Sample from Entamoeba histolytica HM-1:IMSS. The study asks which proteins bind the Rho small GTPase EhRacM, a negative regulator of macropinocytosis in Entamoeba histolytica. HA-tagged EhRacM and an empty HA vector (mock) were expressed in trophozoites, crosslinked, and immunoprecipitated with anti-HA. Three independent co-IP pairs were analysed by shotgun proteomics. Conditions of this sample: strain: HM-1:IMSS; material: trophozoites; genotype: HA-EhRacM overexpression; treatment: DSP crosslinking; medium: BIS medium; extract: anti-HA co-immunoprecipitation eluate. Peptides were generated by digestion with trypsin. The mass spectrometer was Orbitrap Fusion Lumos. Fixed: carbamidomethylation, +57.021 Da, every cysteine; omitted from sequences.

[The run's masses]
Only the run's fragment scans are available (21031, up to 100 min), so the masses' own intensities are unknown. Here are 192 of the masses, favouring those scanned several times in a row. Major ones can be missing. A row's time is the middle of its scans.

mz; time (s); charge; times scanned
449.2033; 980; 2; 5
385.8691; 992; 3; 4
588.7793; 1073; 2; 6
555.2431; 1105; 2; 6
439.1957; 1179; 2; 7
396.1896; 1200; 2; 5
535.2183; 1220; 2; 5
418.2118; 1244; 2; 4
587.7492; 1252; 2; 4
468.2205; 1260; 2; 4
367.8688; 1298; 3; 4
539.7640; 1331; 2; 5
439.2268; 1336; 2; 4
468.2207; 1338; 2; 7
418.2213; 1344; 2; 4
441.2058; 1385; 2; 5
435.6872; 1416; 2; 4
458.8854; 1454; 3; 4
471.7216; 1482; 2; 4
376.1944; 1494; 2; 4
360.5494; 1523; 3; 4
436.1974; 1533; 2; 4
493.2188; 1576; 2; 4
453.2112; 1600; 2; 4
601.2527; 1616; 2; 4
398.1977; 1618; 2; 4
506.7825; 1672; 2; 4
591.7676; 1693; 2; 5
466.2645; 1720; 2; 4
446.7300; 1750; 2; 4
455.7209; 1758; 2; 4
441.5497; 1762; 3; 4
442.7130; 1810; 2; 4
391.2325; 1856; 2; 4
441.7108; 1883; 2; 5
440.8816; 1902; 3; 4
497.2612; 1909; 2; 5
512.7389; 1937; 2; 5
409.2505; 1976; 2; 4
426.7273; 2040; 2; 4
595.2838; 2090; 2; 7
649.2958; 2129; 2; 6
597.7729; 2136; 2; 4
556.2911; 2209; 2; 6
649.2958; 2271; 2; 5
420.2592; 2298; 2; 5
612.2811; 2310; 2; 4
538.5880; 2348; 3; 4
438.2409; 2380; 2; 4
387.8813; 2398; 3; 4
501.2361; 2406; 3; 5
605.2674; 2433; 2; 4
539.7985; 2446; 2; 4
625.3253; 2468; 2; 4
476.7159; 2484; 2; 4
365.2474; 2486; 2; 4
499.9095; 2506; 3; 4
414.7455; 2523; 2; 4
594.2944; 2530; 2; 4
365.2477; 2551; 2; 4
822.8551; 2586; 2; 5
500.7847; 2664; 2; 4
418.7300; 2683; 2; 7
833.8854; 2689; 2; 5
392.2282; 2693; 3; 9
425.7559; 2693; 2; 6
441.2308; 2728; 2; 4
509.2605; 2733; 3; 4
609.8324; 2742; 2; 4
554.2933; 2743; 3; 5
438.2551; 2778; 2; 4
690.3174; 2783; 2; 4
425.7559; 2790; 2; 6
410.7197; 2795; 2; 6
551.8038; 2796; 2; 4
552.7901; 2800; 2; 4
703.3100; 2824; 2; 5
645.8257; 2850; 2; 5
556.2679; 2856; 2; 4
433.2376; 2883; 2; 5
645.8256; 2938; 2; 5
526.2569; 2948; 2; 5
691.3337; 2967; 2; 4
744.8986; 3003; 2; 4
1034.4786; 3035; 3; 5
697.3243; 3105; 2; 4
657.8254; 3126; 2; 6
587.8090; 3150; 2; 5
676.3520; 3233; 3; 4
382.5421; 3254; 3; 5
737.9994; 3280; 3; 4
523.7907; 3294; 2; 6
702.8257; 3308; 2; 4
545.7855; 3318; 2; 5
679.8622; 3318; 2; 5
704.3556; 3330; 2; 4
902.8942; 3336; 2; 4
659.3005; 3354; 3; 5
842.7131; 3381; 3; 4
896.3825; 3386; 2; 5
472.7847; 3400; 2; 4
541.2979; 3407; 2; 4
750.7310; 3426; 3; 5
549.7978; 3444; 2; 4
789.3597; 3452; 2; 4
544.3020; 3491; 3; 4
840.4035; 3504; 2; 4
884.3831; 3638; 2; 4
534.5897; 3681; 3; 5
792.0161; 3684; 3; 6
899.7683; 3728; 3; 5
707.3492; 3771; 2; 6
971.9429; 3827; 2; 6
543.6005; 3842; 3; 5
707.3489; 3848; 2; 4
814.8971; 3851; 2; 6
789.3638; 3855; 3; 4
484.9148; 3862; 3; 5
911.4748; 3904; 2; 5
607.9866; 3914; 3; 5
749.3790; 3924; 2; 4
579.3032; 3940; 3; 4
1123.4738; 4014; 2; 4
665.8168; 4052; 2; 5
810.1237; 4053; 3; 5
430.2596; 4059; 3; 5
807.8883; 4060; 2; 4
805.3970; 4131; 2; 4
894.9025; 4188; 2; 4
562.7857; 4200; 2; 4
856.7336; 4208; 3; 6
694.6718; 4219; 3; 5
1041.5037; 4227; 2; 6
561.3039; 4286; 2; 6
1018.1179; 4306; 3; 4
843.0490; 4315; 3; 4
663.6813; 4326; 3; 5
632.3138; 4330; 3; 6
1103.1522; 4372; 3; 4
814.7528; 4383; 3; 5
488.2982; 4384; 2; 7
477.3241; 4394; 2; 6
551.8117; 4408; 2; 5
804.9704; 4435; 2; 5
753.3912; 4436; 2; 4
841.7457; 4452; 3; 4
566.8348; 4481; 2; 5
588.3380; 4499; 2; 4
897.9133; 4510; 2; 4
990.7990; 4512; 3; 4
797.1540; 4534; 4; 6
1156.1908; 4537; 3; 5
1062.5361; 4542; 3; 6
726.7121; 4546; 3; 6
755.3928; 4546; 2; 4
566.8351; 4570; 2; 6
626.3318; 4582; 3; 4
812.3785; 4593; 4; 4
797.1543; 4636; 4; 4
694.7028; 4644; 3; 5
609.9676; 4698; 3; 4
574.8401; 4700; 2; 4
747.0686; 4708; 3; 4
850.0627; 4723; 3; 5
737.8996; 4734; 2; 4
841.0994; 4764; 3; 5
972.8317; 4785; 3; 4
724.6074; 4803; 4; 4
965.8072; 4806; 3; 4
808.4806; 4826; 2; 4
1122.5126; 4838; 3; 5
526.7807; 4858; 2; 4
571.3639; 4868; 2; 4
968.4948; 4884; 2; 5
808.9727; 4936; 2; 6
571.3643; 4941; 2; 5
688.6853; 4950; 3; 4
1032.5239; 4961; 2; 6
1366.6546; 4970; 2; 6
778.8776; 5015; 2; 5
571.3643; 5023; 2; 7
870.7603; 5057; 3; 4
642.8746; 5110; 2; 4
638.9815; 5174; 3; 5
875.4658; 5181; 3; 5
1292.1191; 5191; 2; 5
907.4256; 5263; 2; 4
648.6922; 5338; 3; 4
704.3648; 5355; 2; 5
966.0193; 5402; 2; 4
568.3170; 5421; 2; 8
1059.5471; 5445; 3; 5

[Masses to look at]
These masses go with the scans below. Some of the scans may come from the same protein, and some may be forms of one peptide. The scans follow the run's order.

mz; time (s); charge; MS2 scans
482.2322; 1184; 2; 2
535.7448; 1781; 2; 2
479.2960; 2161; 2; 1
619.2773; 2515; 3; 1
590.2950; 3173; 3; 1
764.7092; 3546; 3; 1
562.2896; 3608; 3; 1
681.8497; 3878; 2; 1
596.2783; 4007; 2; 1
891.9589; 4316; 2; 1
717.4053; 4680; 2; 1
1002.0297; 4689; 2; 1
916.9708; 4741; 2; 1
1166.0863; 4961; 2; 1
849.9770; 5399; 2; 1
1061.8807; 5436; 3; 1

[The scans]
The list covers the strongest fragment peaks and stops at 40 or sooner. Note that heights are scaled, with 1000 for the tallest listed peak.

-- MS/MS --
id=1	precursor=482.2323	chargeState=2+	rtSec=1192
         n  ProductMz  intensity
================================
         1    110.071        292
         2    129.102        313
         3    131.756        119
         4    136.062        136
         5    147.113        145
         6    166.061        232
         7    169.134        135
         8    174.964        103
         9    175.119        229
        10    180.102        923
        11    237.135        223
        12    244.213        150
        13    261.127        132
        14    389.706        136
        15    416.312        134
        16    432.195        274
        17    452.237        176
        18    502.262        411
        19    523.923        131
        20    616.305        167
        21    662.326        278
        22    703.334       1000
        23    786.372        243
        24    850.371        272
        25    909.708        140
ID: IM(+15.99)SNPTER
Certainty: 99%
Other contenders: none in contention
Interpreted peaks:
175.119 y1 +R
502.262 y4 +PTE
616.305 y5 +N
703.334 y6 +S
850.371 y7 +M(+15.99)
261.127 b2 +IM(+15.99)
786.372 y7-CH4SO

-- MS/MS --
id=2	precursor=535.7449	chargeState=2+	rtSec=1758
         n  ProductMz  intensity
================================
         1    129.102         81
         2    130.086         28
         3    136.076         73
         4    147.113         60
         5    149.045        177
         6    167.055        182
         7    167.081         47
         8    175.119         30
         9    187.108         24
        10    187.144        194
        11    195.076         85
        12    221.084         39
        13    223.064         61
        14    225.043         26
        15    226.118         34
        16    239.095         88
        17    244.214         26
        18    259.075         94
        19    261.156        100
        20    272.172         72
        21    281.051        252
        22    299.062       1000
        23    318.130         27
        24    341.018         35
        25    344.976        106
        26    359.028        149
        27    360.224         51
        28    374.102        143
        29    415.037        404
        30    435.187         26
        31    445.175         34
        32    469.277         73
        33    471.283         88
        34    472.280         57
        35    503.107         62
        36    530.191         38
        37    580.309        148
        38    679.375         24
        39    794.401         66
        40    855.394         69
ID: EM(+15.99)DVGYVNK
Certainty: 99%
Other contenders: none in contention
Interpreted peaks:
147.113 y1 +K
261.156 y2 +N
360.224 y3 +V
580.309 y5 +GY
679.375 y6 +V
794.401 y7 +D
129.102 y1-H2O
130.086 y1-NH3
259.075 b2-H2O
374.102 b3-H2O
530.191 b5-H2O
136.076 immonium Y

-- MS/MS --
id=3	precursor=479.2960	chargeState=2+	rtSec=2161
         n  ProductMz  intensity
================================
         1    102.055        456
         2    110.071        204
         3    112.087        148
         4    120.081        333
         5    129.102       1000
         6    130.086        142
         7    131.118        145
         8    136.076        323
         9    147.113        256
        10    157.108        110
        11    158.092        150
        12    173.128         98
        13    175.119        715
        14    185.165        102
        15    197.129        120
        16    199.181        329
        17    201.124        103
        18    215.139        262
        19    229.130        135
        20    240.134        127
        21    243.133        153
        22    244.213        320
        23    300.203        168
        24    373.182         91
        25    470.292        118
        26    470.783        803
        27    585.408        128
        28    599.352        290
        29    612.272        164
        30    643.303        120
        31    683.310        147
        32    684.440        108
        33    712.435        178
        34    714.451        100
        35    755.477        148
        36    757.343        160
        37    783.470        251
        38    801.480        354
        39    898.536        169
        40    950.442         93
ID: RSEILIAR
Certainty: 99%
Other contenders: none in contention
Interpreted peaks:
175.119 y1 +R
585.408 y5
714.451 y6 +E
801.480 y7 +S
373.182 b3 +RSE
599.352 b5 +IL
712.435 b6 +I
783.470 b7 +A
157.108 y1-H2O
158.092 y1-NH3
229.130 y2-NH3
684.440 a6
755.477 a7
470.292 precursor-H2O 2+
470.783 precursor-NH3 2+
102.055 immonium E
112.087 immonium R-NH3

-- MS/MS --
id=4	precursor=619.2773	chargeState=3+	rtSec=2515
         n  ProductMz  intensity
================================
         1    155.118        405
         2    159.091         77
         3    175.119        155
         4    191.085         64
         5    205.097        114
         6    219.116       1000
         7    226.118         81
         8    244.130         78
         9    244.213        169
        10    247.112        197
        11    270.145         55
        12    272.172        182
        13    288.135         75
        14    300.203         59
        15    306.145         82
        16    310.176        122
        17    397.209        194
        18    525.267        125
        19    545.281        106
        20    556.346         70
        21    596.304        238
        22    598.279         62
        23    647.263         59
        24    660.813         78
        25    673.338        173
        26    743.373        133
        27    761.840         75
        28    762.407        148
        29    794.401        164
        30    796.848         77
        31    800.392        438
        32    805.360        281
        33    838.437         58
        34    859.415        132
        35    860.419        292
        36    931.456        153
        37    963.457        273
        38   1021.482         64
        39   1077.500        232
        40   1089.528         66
ID: M(+15.99)VSSDDKNYGFAQSYK
Certainty: 99%
Other contenders: none in contention
Interpreted peaks:
310.176 y2 +YK
397.209 y3 +S
525.267 y4 +Q
596.304 y5 +A
743.373 y6 +F
800.392 y7 +G
963.457 y8 +Y
1077.500 y9 +N
660.813 y11 2+ +DK
761.840 y13 2+ +SD
805.360 y14 2+ +S
247.112 b2 +M(+15.99)V
796.848 y14-NH3 2+
270.145 b3-CH4SO
219.116 a2
306.145 a3
205.097 internal-GF
244.130 internal-DK

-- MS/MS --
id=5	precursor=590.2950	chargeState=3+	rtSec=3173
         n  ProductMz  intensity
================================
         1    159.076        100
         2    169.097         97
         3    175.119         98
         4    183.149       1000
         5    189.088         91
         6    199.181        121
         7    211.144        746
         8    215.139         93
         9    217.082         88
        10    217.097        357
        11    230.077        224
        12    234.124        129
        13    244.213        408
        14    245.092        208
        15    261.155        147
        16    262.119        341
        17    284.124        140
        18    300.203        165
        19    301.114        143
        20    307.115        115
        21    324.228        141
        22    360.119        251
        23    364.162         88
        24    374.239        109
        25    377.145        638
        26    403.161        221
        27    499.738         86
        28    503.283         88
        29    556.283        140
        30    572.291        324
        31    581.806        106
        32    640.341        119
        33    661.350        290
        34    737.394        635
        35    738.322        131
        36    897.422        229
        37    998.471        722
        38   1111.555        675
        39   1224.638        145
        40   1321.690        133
ID: FNDAPIITCPHELNK
Certainty: 99%
Other contenders: none in contention
Interpreted peaks:
261.155 y2 +NK
374.239 y3 +L
503.283 y4 +E
640.341 y5 +H
737.394 y6 +P
897.422 y7 +C
998.471 y8 +T
499.738 y8 2+
1111.555 y9 +I
556.283 y9 2+
1224.638 y10 +I
1321.690 y11 +P
661.350 y11 2+
262.119 b2 +FN
377.145 b3 +D
245.092 b2-NH3
360.119 b3-NH3
234.124 a2
169.097 internal-AP
183.149 internal-PI-CO
211.144 internal-PI
215.139 internal-IT
230.077 internal-ND
284.124 internal-DAP
301.114 internal-NDA
324.228 internal-PII
364.162 internal-PHE

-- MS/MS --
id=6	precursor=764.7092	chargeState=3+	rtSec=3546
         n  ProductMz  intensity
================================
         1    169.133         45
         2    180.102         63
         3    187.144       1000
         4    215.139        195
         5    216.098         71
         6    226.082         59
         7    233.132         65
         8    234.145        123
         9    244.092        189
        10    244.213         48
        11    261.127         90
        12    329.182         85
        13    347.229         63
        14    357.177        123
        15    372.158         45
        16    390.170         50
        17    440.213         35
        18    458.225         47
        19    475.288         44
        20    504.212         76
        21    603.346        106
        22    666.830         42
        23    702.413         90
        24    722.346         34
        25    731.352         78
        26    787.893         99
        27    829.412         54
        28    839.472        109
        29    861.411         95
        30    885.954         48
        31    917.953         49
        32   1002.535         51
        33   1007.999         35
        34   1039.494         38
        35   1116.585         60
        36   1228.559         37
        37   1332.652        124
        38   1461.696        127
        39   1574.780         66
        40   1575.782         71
ID: TINELM(+15.99)IESENYHVQQLSK
Certainty: 99%
Other contenders: none in contention
Interpreted peaks:
234.145 y2 +SK
347.229 y3 +L
475.288 y4 +Q
603.346 y5 +Q
702.413 y6 +V
839.472 y7 +H
1002.535 y8 +Y
1116.585 y9 +N
1332.652 y11 +SE
666.830 y11 2+
1461.696 y12 +E
731.352 y12 2+
1574.780 y13 +I
787.893 y13 2+
861.411 y14 2+ +M(+15.99)
917.953 y15 2+ +L
1039.494 y17 2+ +NE
215.139 b2 +TI
329.182 b3 +N
458.225 b4 +E
722.346 y12-H2O 2+
829.412 y14-CH4SO 2+
885.954 y15-CH4SO 2+
440.213 b4-H2O
187.144 a2
216.098 internal-NE-CO
226.082 internal-NE-H2O
233.132 internal-LM(+15.99)-CO
244.092 internal-NE
261.127 internal-LM(+15.99)
357.177 internal-INE
372.158 internal-ELM(+15.99)-H2O
390.170 internal-ELM(+15.99)
504.212 internal-NELM(+15.99)
1575.782 y13 isotope

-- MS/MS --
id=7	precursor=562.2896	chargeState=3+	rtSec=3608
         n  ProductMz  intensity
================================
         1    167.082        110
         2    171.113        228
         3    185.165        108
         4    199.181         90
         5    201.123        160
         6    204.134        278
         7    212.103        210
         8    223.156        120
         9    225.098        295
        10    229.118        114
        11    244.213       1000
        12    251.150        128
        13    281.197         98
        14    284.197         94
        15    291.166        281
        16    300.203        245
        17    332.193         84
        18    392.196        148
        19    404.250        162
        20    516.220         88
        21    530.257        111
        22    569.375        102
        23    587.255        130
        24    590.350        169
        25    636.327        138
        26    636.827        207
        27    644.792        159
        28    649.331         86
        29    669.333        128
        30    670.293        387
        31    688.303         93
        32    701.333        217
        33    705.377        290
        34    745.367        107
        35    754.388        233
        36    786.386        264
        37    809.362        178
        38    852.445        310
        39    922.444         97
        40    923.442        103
ID: LGLLNDHLCGLM(+15.99)QGK
Certainty: 99%
Other contenders: none in contention
Interpreted peaks:
204.134 y2 +GK
332.193 y3 +Q
649.331 y6 +GLM(+15.99)
809.362 y7 +C
922.444 y8 +L
530.257 y9 2+ +H
644.792 y11 2+ +ND
701.333 y12 2+ +L
786.386 y14 2+ +GL
171.113 b2 +LG
284.197 b3 +L
745.367 y7-CH4SO
669.333 y12-CH4SO 2+
754.388 y14-CH4SO 2+
923.442 y8 isotope
Further peaks fit a co-eluting peptide: SHSFGATM(+15.99)FDSVLSGK [z=3] - b2 225.098, y3 291.166, y4 404.250, b5 516.220, b6 587.255, y6 590.350, b7 688.303, y7 705.377, y8 852.445

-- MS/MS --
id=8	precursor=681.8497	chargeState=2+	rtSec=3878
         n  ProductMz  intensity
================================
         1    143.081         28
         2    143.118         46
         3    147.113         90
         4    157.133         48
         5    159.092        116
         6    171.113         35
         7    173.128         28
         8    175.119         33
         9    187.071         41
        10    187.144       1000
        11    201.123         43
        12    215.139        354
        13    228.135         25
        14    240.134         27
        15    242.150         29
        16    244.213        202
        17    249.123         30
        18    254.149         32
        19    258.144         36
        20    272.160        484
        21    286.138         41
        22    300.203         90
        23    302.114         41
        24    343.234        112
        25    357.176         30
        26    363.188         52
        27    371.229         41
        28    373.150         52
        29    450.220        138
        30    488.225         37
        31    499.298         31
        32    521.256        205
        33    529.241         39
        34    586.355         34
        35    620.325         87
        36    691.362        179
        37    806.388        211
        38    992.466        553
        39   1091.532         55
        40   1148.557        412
ID: TLGVWDAVASSEK
Certainty: 99%
Other contenders: none in contention
Interpreted peaks:
147.113 y1 +K
363.188 y3 +SE
450.220 y4 +S
521.256 y5 +A
620.325 y6 +V
691.362 y7 +A
806.388 y8 +D
992.466 y9 +W
1091.532 y10 +V
1148.557 y11 +G
215.139 b2 +TL
272.160 b3 +G
371.229 b4 +V
258.144 y2-H2O
488.225 y9-NH3 2+
254.149 b3-H2O
187.144 a2
343.234 a4
143.118 internal-LG-CO
171.113 internal-LG
187.071 internal-DA
242.150 internal-AVA
286.138 internal-DAV
302.114 internal-WD
357.176 internal-DAVA
373.150 internal-WDA
159.092 immonium W

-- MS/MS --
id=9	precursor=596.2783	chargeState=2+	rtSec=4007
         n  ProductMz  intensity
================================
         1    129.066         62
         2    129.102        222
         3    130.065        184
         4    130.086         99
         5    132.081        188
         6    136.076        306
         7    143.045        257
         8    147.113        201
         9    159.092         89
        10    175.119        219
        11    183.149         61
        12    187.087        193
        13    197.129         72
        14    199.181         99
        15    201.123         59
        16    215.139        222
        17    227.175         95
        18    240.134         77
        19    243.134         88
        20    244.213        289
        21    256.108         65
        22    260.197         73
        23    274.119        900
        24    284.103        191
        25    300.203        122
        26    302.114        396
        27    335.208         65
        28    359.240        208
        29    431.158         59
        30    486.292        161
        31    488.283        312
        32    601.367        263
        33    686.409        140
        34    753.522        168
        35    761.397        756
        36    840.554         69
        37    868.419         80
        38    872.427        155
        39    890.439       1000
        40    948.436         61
ID: DWECIEALR
Certainty: 99%
Other contenders: none in contention
Interpreted peaks:
175.119 y1 +R
359.240 y3 +AL
488.283 y4 +E
601.367 y5 +I
761.397 y6 +C
890.439 y7 +E
302.114 b2 +DW
431.158 b3 +E
872.427 y7-H2O
284.103 b2-H2O
274.119 a2
215.139 internal-IE-CO
243.134 internal-IE
159.092 immonium W

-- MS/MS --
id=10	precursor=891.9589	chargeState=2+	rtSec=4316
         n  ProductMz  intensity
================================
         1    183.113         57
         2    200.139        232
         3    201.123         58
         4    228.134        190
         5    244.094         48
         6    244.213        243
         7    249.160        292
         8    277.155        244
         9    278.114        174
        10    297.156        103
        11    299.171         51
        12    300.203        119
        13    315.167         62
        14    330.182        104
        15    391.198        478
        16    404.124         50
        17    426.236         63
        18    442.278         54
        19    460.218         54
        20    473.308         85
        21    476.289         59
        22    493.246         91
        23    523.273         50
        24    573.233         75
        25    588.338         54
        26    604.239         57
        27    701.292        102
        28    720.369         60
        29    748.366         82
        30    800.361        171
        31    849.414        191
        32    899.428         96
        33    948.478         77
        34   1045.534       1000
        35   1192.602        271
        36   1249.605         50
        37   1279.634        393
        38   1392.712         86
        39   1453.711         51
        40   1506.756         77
ID: LYNLSFPVTCDQVVK
Certainty: 99%
Other contenders: none in contention
Interpreted peaks:
473.308 y4
588.338 y5 +D
748.366 y6 +C
849.414 y7 +T
948.478 y8 +V
1045.534 y9 +P
523.273 y9 2+
1192.602 y10 +F
1279.634 y11 +S
1392.712 y12 +L
1506.756 y13 +N
277.155 b2 +LY
391.198 b3 +N
720.369 b6-H2O
249.160 a2
183.113 internal-LS-H2O
200.139 internal-NL-CO
201.123 internal-LS
228.134 internal-NL
244.094 internal-DQ
278.114 internal-YN
297.156 internal-NLS-H2O
315.167 internal-NLS
404.124 internal-CDQ
573.233 internal-PVTCD
701.292 internal-PVTCDQ

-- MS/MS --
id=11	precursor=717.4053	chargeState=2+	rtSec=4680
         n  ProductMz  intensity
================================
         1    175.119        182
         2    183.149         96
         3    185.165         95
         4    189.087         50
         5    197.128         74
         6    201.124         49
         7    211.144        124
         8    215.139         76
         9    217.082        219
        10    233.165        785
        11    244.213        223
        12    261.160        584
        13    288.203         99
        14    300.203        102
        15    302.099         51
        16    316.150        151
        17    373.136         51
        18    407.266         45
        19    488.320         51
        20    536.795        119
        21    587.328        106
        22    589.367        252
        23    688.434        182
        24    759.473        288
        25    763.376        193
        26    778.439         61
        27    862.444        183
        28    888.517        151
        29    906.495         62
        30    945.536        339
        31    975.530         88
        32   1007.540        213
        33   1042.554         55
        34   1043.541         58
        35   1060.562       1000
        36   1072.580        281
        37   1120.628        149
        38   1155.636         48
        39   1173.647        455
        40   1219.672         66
ID: LFLN(+0.98)GEAVTSIIR
Certainty: 99%
Other contenders: none in contention
Interpreted peaks:
175.119 y1 +R
288.203 y2 +I
488.320 y4 +SI
589.367 y5 +T
688.434 y6 +V
759.473 y7 +A
888.517 y8 +E
945.536 y9 +G
1060.562 y10 +N(+0.98)
1173.647 y11 +L
587.328 y11 2+
261.160 b2 +LF
1042.554 y10-H2O
1043.541 y10-NH3
1155.636 y11-H2O
233.165 a2
189.087 internal-TS
201.124 internal-VT
302.099 internal-N(+0.98)GE
373.136 internal-N(+0.98)GEA

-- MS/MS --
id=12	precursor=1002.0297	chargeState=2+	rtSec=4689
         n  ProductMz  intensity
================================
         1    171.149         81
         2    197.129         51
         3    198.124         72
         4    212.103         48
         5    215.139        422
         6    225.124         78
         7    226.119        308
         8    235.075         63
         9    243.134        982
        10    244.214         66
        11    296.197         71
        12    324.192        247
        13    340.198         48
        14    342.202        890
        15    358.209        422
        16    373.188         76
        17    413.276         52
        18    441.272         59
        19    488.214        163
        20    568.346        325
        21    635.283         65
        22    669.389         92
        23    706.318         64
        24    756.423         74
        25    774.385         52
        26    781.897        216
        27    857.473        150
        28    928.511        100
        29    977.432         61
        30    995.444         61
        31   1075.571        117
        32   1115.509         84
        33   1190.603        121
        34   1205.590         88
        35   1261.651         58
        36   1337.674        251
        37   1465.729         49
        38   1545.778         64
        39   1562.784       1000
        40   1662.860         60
ID: EIVVPQFDFATSTPLPNK
Certainty: 99%
Other contenders: none in contention
Interpreted peaks:
358.209 y3 +PNK
568.346 y5 +PL
669.389 y6 +T
756.423 y7 +S
857.473 y8 +T
928.511 y9 +A
1075.571 y10 +F
1190.603 y11 +D
1337.674 y12 +F
1465.729 y13 +Q
1562.784 y14 +P
781.897 y14 2+
243.134 b2 +EI
342.202 b3 +V
441.272 b4 +V
340.198 y3-H2O
225.124 b2-H2O
324.192 b3-H2O
215.139 a2
413.276 a4
197.129 internal-VP
198.124 internal-PQ-CO
212.103 internal-PN
226.119 internal-PQ
296.197 internal-VVP
373.188 internal-PQF
488.214 internal-PQFD
635.283 internal-PQFDF
706.318 internal-PQFDFA

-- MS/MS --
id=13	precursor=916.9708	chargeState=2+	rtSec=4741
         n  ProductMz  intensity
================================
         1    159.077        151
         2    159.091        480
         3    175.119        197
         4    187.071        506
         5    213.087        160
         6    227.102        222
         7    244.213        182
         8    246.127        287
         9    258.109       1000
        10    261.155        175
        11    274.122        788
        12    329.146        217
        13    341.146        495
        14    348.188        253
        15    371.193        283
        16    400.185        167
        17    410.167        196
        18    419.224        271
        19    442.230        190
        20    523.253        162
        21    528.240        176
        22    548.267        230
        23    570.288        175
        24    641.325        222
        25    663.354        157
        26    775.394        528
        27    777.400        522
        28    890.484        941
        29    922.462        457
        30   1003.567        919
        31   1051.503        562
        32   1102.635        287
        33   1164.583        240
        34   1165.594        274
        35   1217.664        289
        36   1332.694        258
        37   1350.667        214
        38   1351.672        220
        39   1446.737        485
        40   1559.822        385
ID: LCLNDDVILNNNFLR
Certainty: 99%
Other contenders: none in contention
Interpreted peaks:
175.119 y1 +R
663.354 y5
777.400 y6 +N
890.484 y7 +L
1003.567 y8 +I
1102.635 y9 +V
1217.664 y10 +D
1332.694 y11 +D
1446.737 y12 +N
1559.822 y13 +L
274.122 b2 +LC
246.127 a2
Further peaks fit a co-eluting peptide: DAAISAGAPENCIQWIEFGGIEASNK [z=3] - b2 187.071, b3 258.109, y2 261.155, y3 348.188, b4 371.193, y4 419.224, y5 548.267, y8 775.394, y9 922.462, y10 1051.503, y11 1164.583, y12 1350.667

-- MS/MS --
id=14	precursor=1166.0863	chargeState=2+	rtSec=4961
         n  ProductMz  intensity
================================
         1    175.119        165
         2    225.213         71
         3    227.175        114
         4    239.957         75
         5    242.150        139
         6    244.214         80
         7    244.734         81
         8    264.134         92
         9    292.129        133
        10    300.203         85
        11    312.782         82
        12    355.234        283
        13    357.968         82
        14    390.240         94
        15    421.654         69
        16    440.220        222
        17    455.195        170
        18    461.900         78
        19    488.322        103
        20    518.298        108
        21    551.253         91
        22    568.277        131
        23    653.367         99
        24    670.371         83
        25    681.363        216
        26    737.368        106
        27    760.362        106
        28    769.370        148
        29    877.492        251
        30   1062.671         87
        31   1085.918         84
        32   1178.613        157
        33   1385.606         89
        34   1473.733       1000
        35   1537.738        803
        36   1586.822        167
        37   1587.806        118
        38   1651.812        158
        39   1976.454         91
ID: LLQYYLPM(+15.99)DSVDFAGNSILR
Certainty: 90%
Other contenders: none in contention
Interpreted peaks:
175.119 y1 +R
488.322 y4 +SIL
877.492 y8
1178.613 y11 +SVD
1537.738 y14 +PM(+15.99)D
769.370 y14 2+
227.175 b2 +LL
355.234 b3 +Q
518.298 b4 +Y
681.363 b5 +Y
1473.733 y14-CH4SO
737.368 y14-CH4SO 2+
760.362 y14-H2O 2+
1586.822 y15-CH4SO
653.367 a5
440.220 internal-YYL
455.195 internal-QYY
568.277 internal-LQYY

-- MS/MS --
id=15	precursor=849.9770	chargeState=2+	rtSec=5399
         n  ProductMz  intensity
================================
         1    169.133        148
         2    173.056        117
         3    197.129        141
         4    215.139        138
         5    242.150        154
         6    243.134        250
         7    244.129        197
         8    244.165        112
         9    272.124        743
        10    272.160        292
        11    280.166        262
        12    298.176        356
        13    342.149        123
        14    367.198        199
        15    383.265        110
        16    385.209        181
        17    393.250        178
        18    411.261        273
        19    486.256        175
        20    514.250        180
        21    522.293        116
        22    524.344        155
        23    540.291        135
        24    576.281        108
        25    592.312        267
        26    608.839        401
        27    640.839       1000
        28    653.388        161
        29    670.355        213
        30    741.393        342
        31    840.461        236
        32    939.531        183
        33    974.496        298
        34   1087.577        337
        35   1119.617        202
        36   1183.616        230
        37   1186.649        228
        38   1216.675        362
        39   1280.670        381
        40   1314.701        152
ID: TGIIQVIGDIIATCPK
Certainty: 90%
Other contenders: none in contention
Interpreted peaks:
244.165 y2 +PK
576.281 y5 +ATC
974.496 y9
1087.577 y10 +I
1186.649 y11 +V
1314.701 y12 +Q
272.160 b3 +TGI
Further peaks fit a co-eluting peptide: DGVLEPVTIIETPPM(+15.99)VVAGFVGYK [z=3] - b2 173.056, b3 272.124, y3 367.198, b4 385.209, b5 514.250, y6 670.355, y7 741.393, y8 840.461, y9 939.531, y11 1183.616, y12 1280.670

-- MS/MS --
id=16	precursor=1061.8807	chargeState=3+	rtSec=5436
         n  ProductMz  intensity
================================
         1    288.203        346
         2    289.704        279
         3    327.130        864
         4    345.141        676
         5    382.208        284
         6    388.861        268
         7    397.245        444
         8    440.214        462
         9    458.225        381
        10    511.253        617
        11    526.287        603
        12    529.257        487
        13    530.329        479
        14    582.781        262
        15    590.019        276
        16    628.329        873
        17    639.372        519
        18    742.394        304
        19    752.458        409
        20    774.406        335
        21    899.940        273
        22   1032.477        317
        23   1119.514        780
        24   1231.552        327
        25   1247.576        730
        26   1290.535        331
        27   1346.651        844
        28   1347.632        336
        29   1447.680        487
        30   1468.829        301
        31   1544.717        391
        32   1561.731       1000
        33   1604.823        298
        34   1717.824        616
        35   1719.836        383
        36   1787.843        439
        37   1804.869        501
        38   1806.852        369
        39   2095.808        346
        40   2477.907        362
ID: ESQIAVPTVVEILSGVNTVQSEEEDEIIR
Certainty: 99%
Other contenders: none in contention
Interpreted peaks:
288.203 y2 +IR
530.329 y4 +EI
774.406 y6 +ED
1032.477 y8 +EE
1119.514 y9 +S
1247.576 y10 +Q
1346.651 y11 +V
1447.680 y12 +T
1561.731 y13 +N
1717.824 y15 +GV
1804.869 y16 +S
345.141 b3 +ESQ
458.225 b4 +I
529.257 b5 +A
628.329 b6 +V
1544.717 y13-NH3
1787.843 y16-NH3
327.130 b3-H2O
440.214 b4-H2O
511.253 b5-H2O
397.245 internal-VPTV
526.287 internal-PTVVE
639.372 internal-PTVVEI

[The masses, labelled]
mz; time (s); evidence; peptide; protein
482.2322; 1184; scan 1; IM(+15.99)SNPTER; Importin N-terminal domain-containing protein (C4MAH1)
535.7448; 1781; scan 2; EM(+15.99)DVGYVNK; Phosphoribulokinase /uridine kinase family protein (C4LXT6)
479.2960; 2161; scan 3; RSEILIAR; Phosphoribulokinase /uridine kinase family protein (C4LXT6)
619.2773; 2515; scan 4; M(+15.99)VSSDDKNYGFAQSYK; Phosphoribulokinase /uridine kinase family protein (C4LXT6)
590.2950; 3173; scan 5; FNDAPIITCPHELNK; Phosphoribulokinase /uridine kinase family protein (C4LXT6)
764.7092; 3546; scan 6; TINELM(+15.99)IESENYHVQQLSK; Phosphoribulokinase /uridine kinase family protein (C4LXT6)
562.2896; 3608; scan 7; LGLLNDHLCGLM(+15.99)QGK; Phosphoribulokinase /uridine kinase family protein (C4LXT6)
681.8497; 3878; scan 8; TLGVWDAVASSEK; Phosphoribulokinase /uridine kinase family protein (C4LXT6)
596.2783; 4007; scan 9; DWECIEALR; Phosphoribulokinase /uridine kinase family protein (C4LXT6)
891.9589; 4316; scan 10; LYNLSFPVTCDQVVK; Phosphoribulokinase /uridine kinase family protein (C4LXT6)
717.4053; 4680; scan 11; LFLN(+0.98)GEAVTSIIR; Importin N-terminal domain-containing protein (C4MAH1)
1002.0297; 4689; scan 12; EIVVPQFDFATSTPLPNK; Phosphoribulokinase /uridine kinase family protein (C4LXT6)
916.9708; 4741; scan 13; LCLNDDVILNNNFLR; Phosphoribulokinase /uridine kinase family protein (C4LXT6)
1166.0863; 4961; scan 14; LLQYYLPM(+15.99)DSVDFAGNSILR; Phosphoribulokinase /uridine kinase family protein (C4LXT6)
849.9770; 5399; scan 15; TGIIQVIGDIIATCPK; Importin N-terminal domain-containing protein (C4MAH1)
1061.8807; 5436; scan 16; ESQIAVPTVVEILSGVNTVQSEEEDEIIR; Importin N-terminal domain-containing protein (C4MAH1)

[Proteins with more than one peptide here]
- Scans 1, 11, 15 and 16: 4 peptides of Importin N-terminal domain-containing protein (EHI_171760, C4MAH1). These scans cover residues 194-201, 465-477 and 670-714 of its 827 residues.
- Scans 2, 3, 4, 5, 6, 7, 8, 9, 10, 12, 13 and 14: 12 peptides of Phosphoribulokinase /uridine kinase family protein (EHI_087540, C4LXT6). These scans cover residues 10-24, 74-81, 218-241, 247-265, 330-371, 416-430, 449-461, 496-511 and 513-532 of its 543 residues.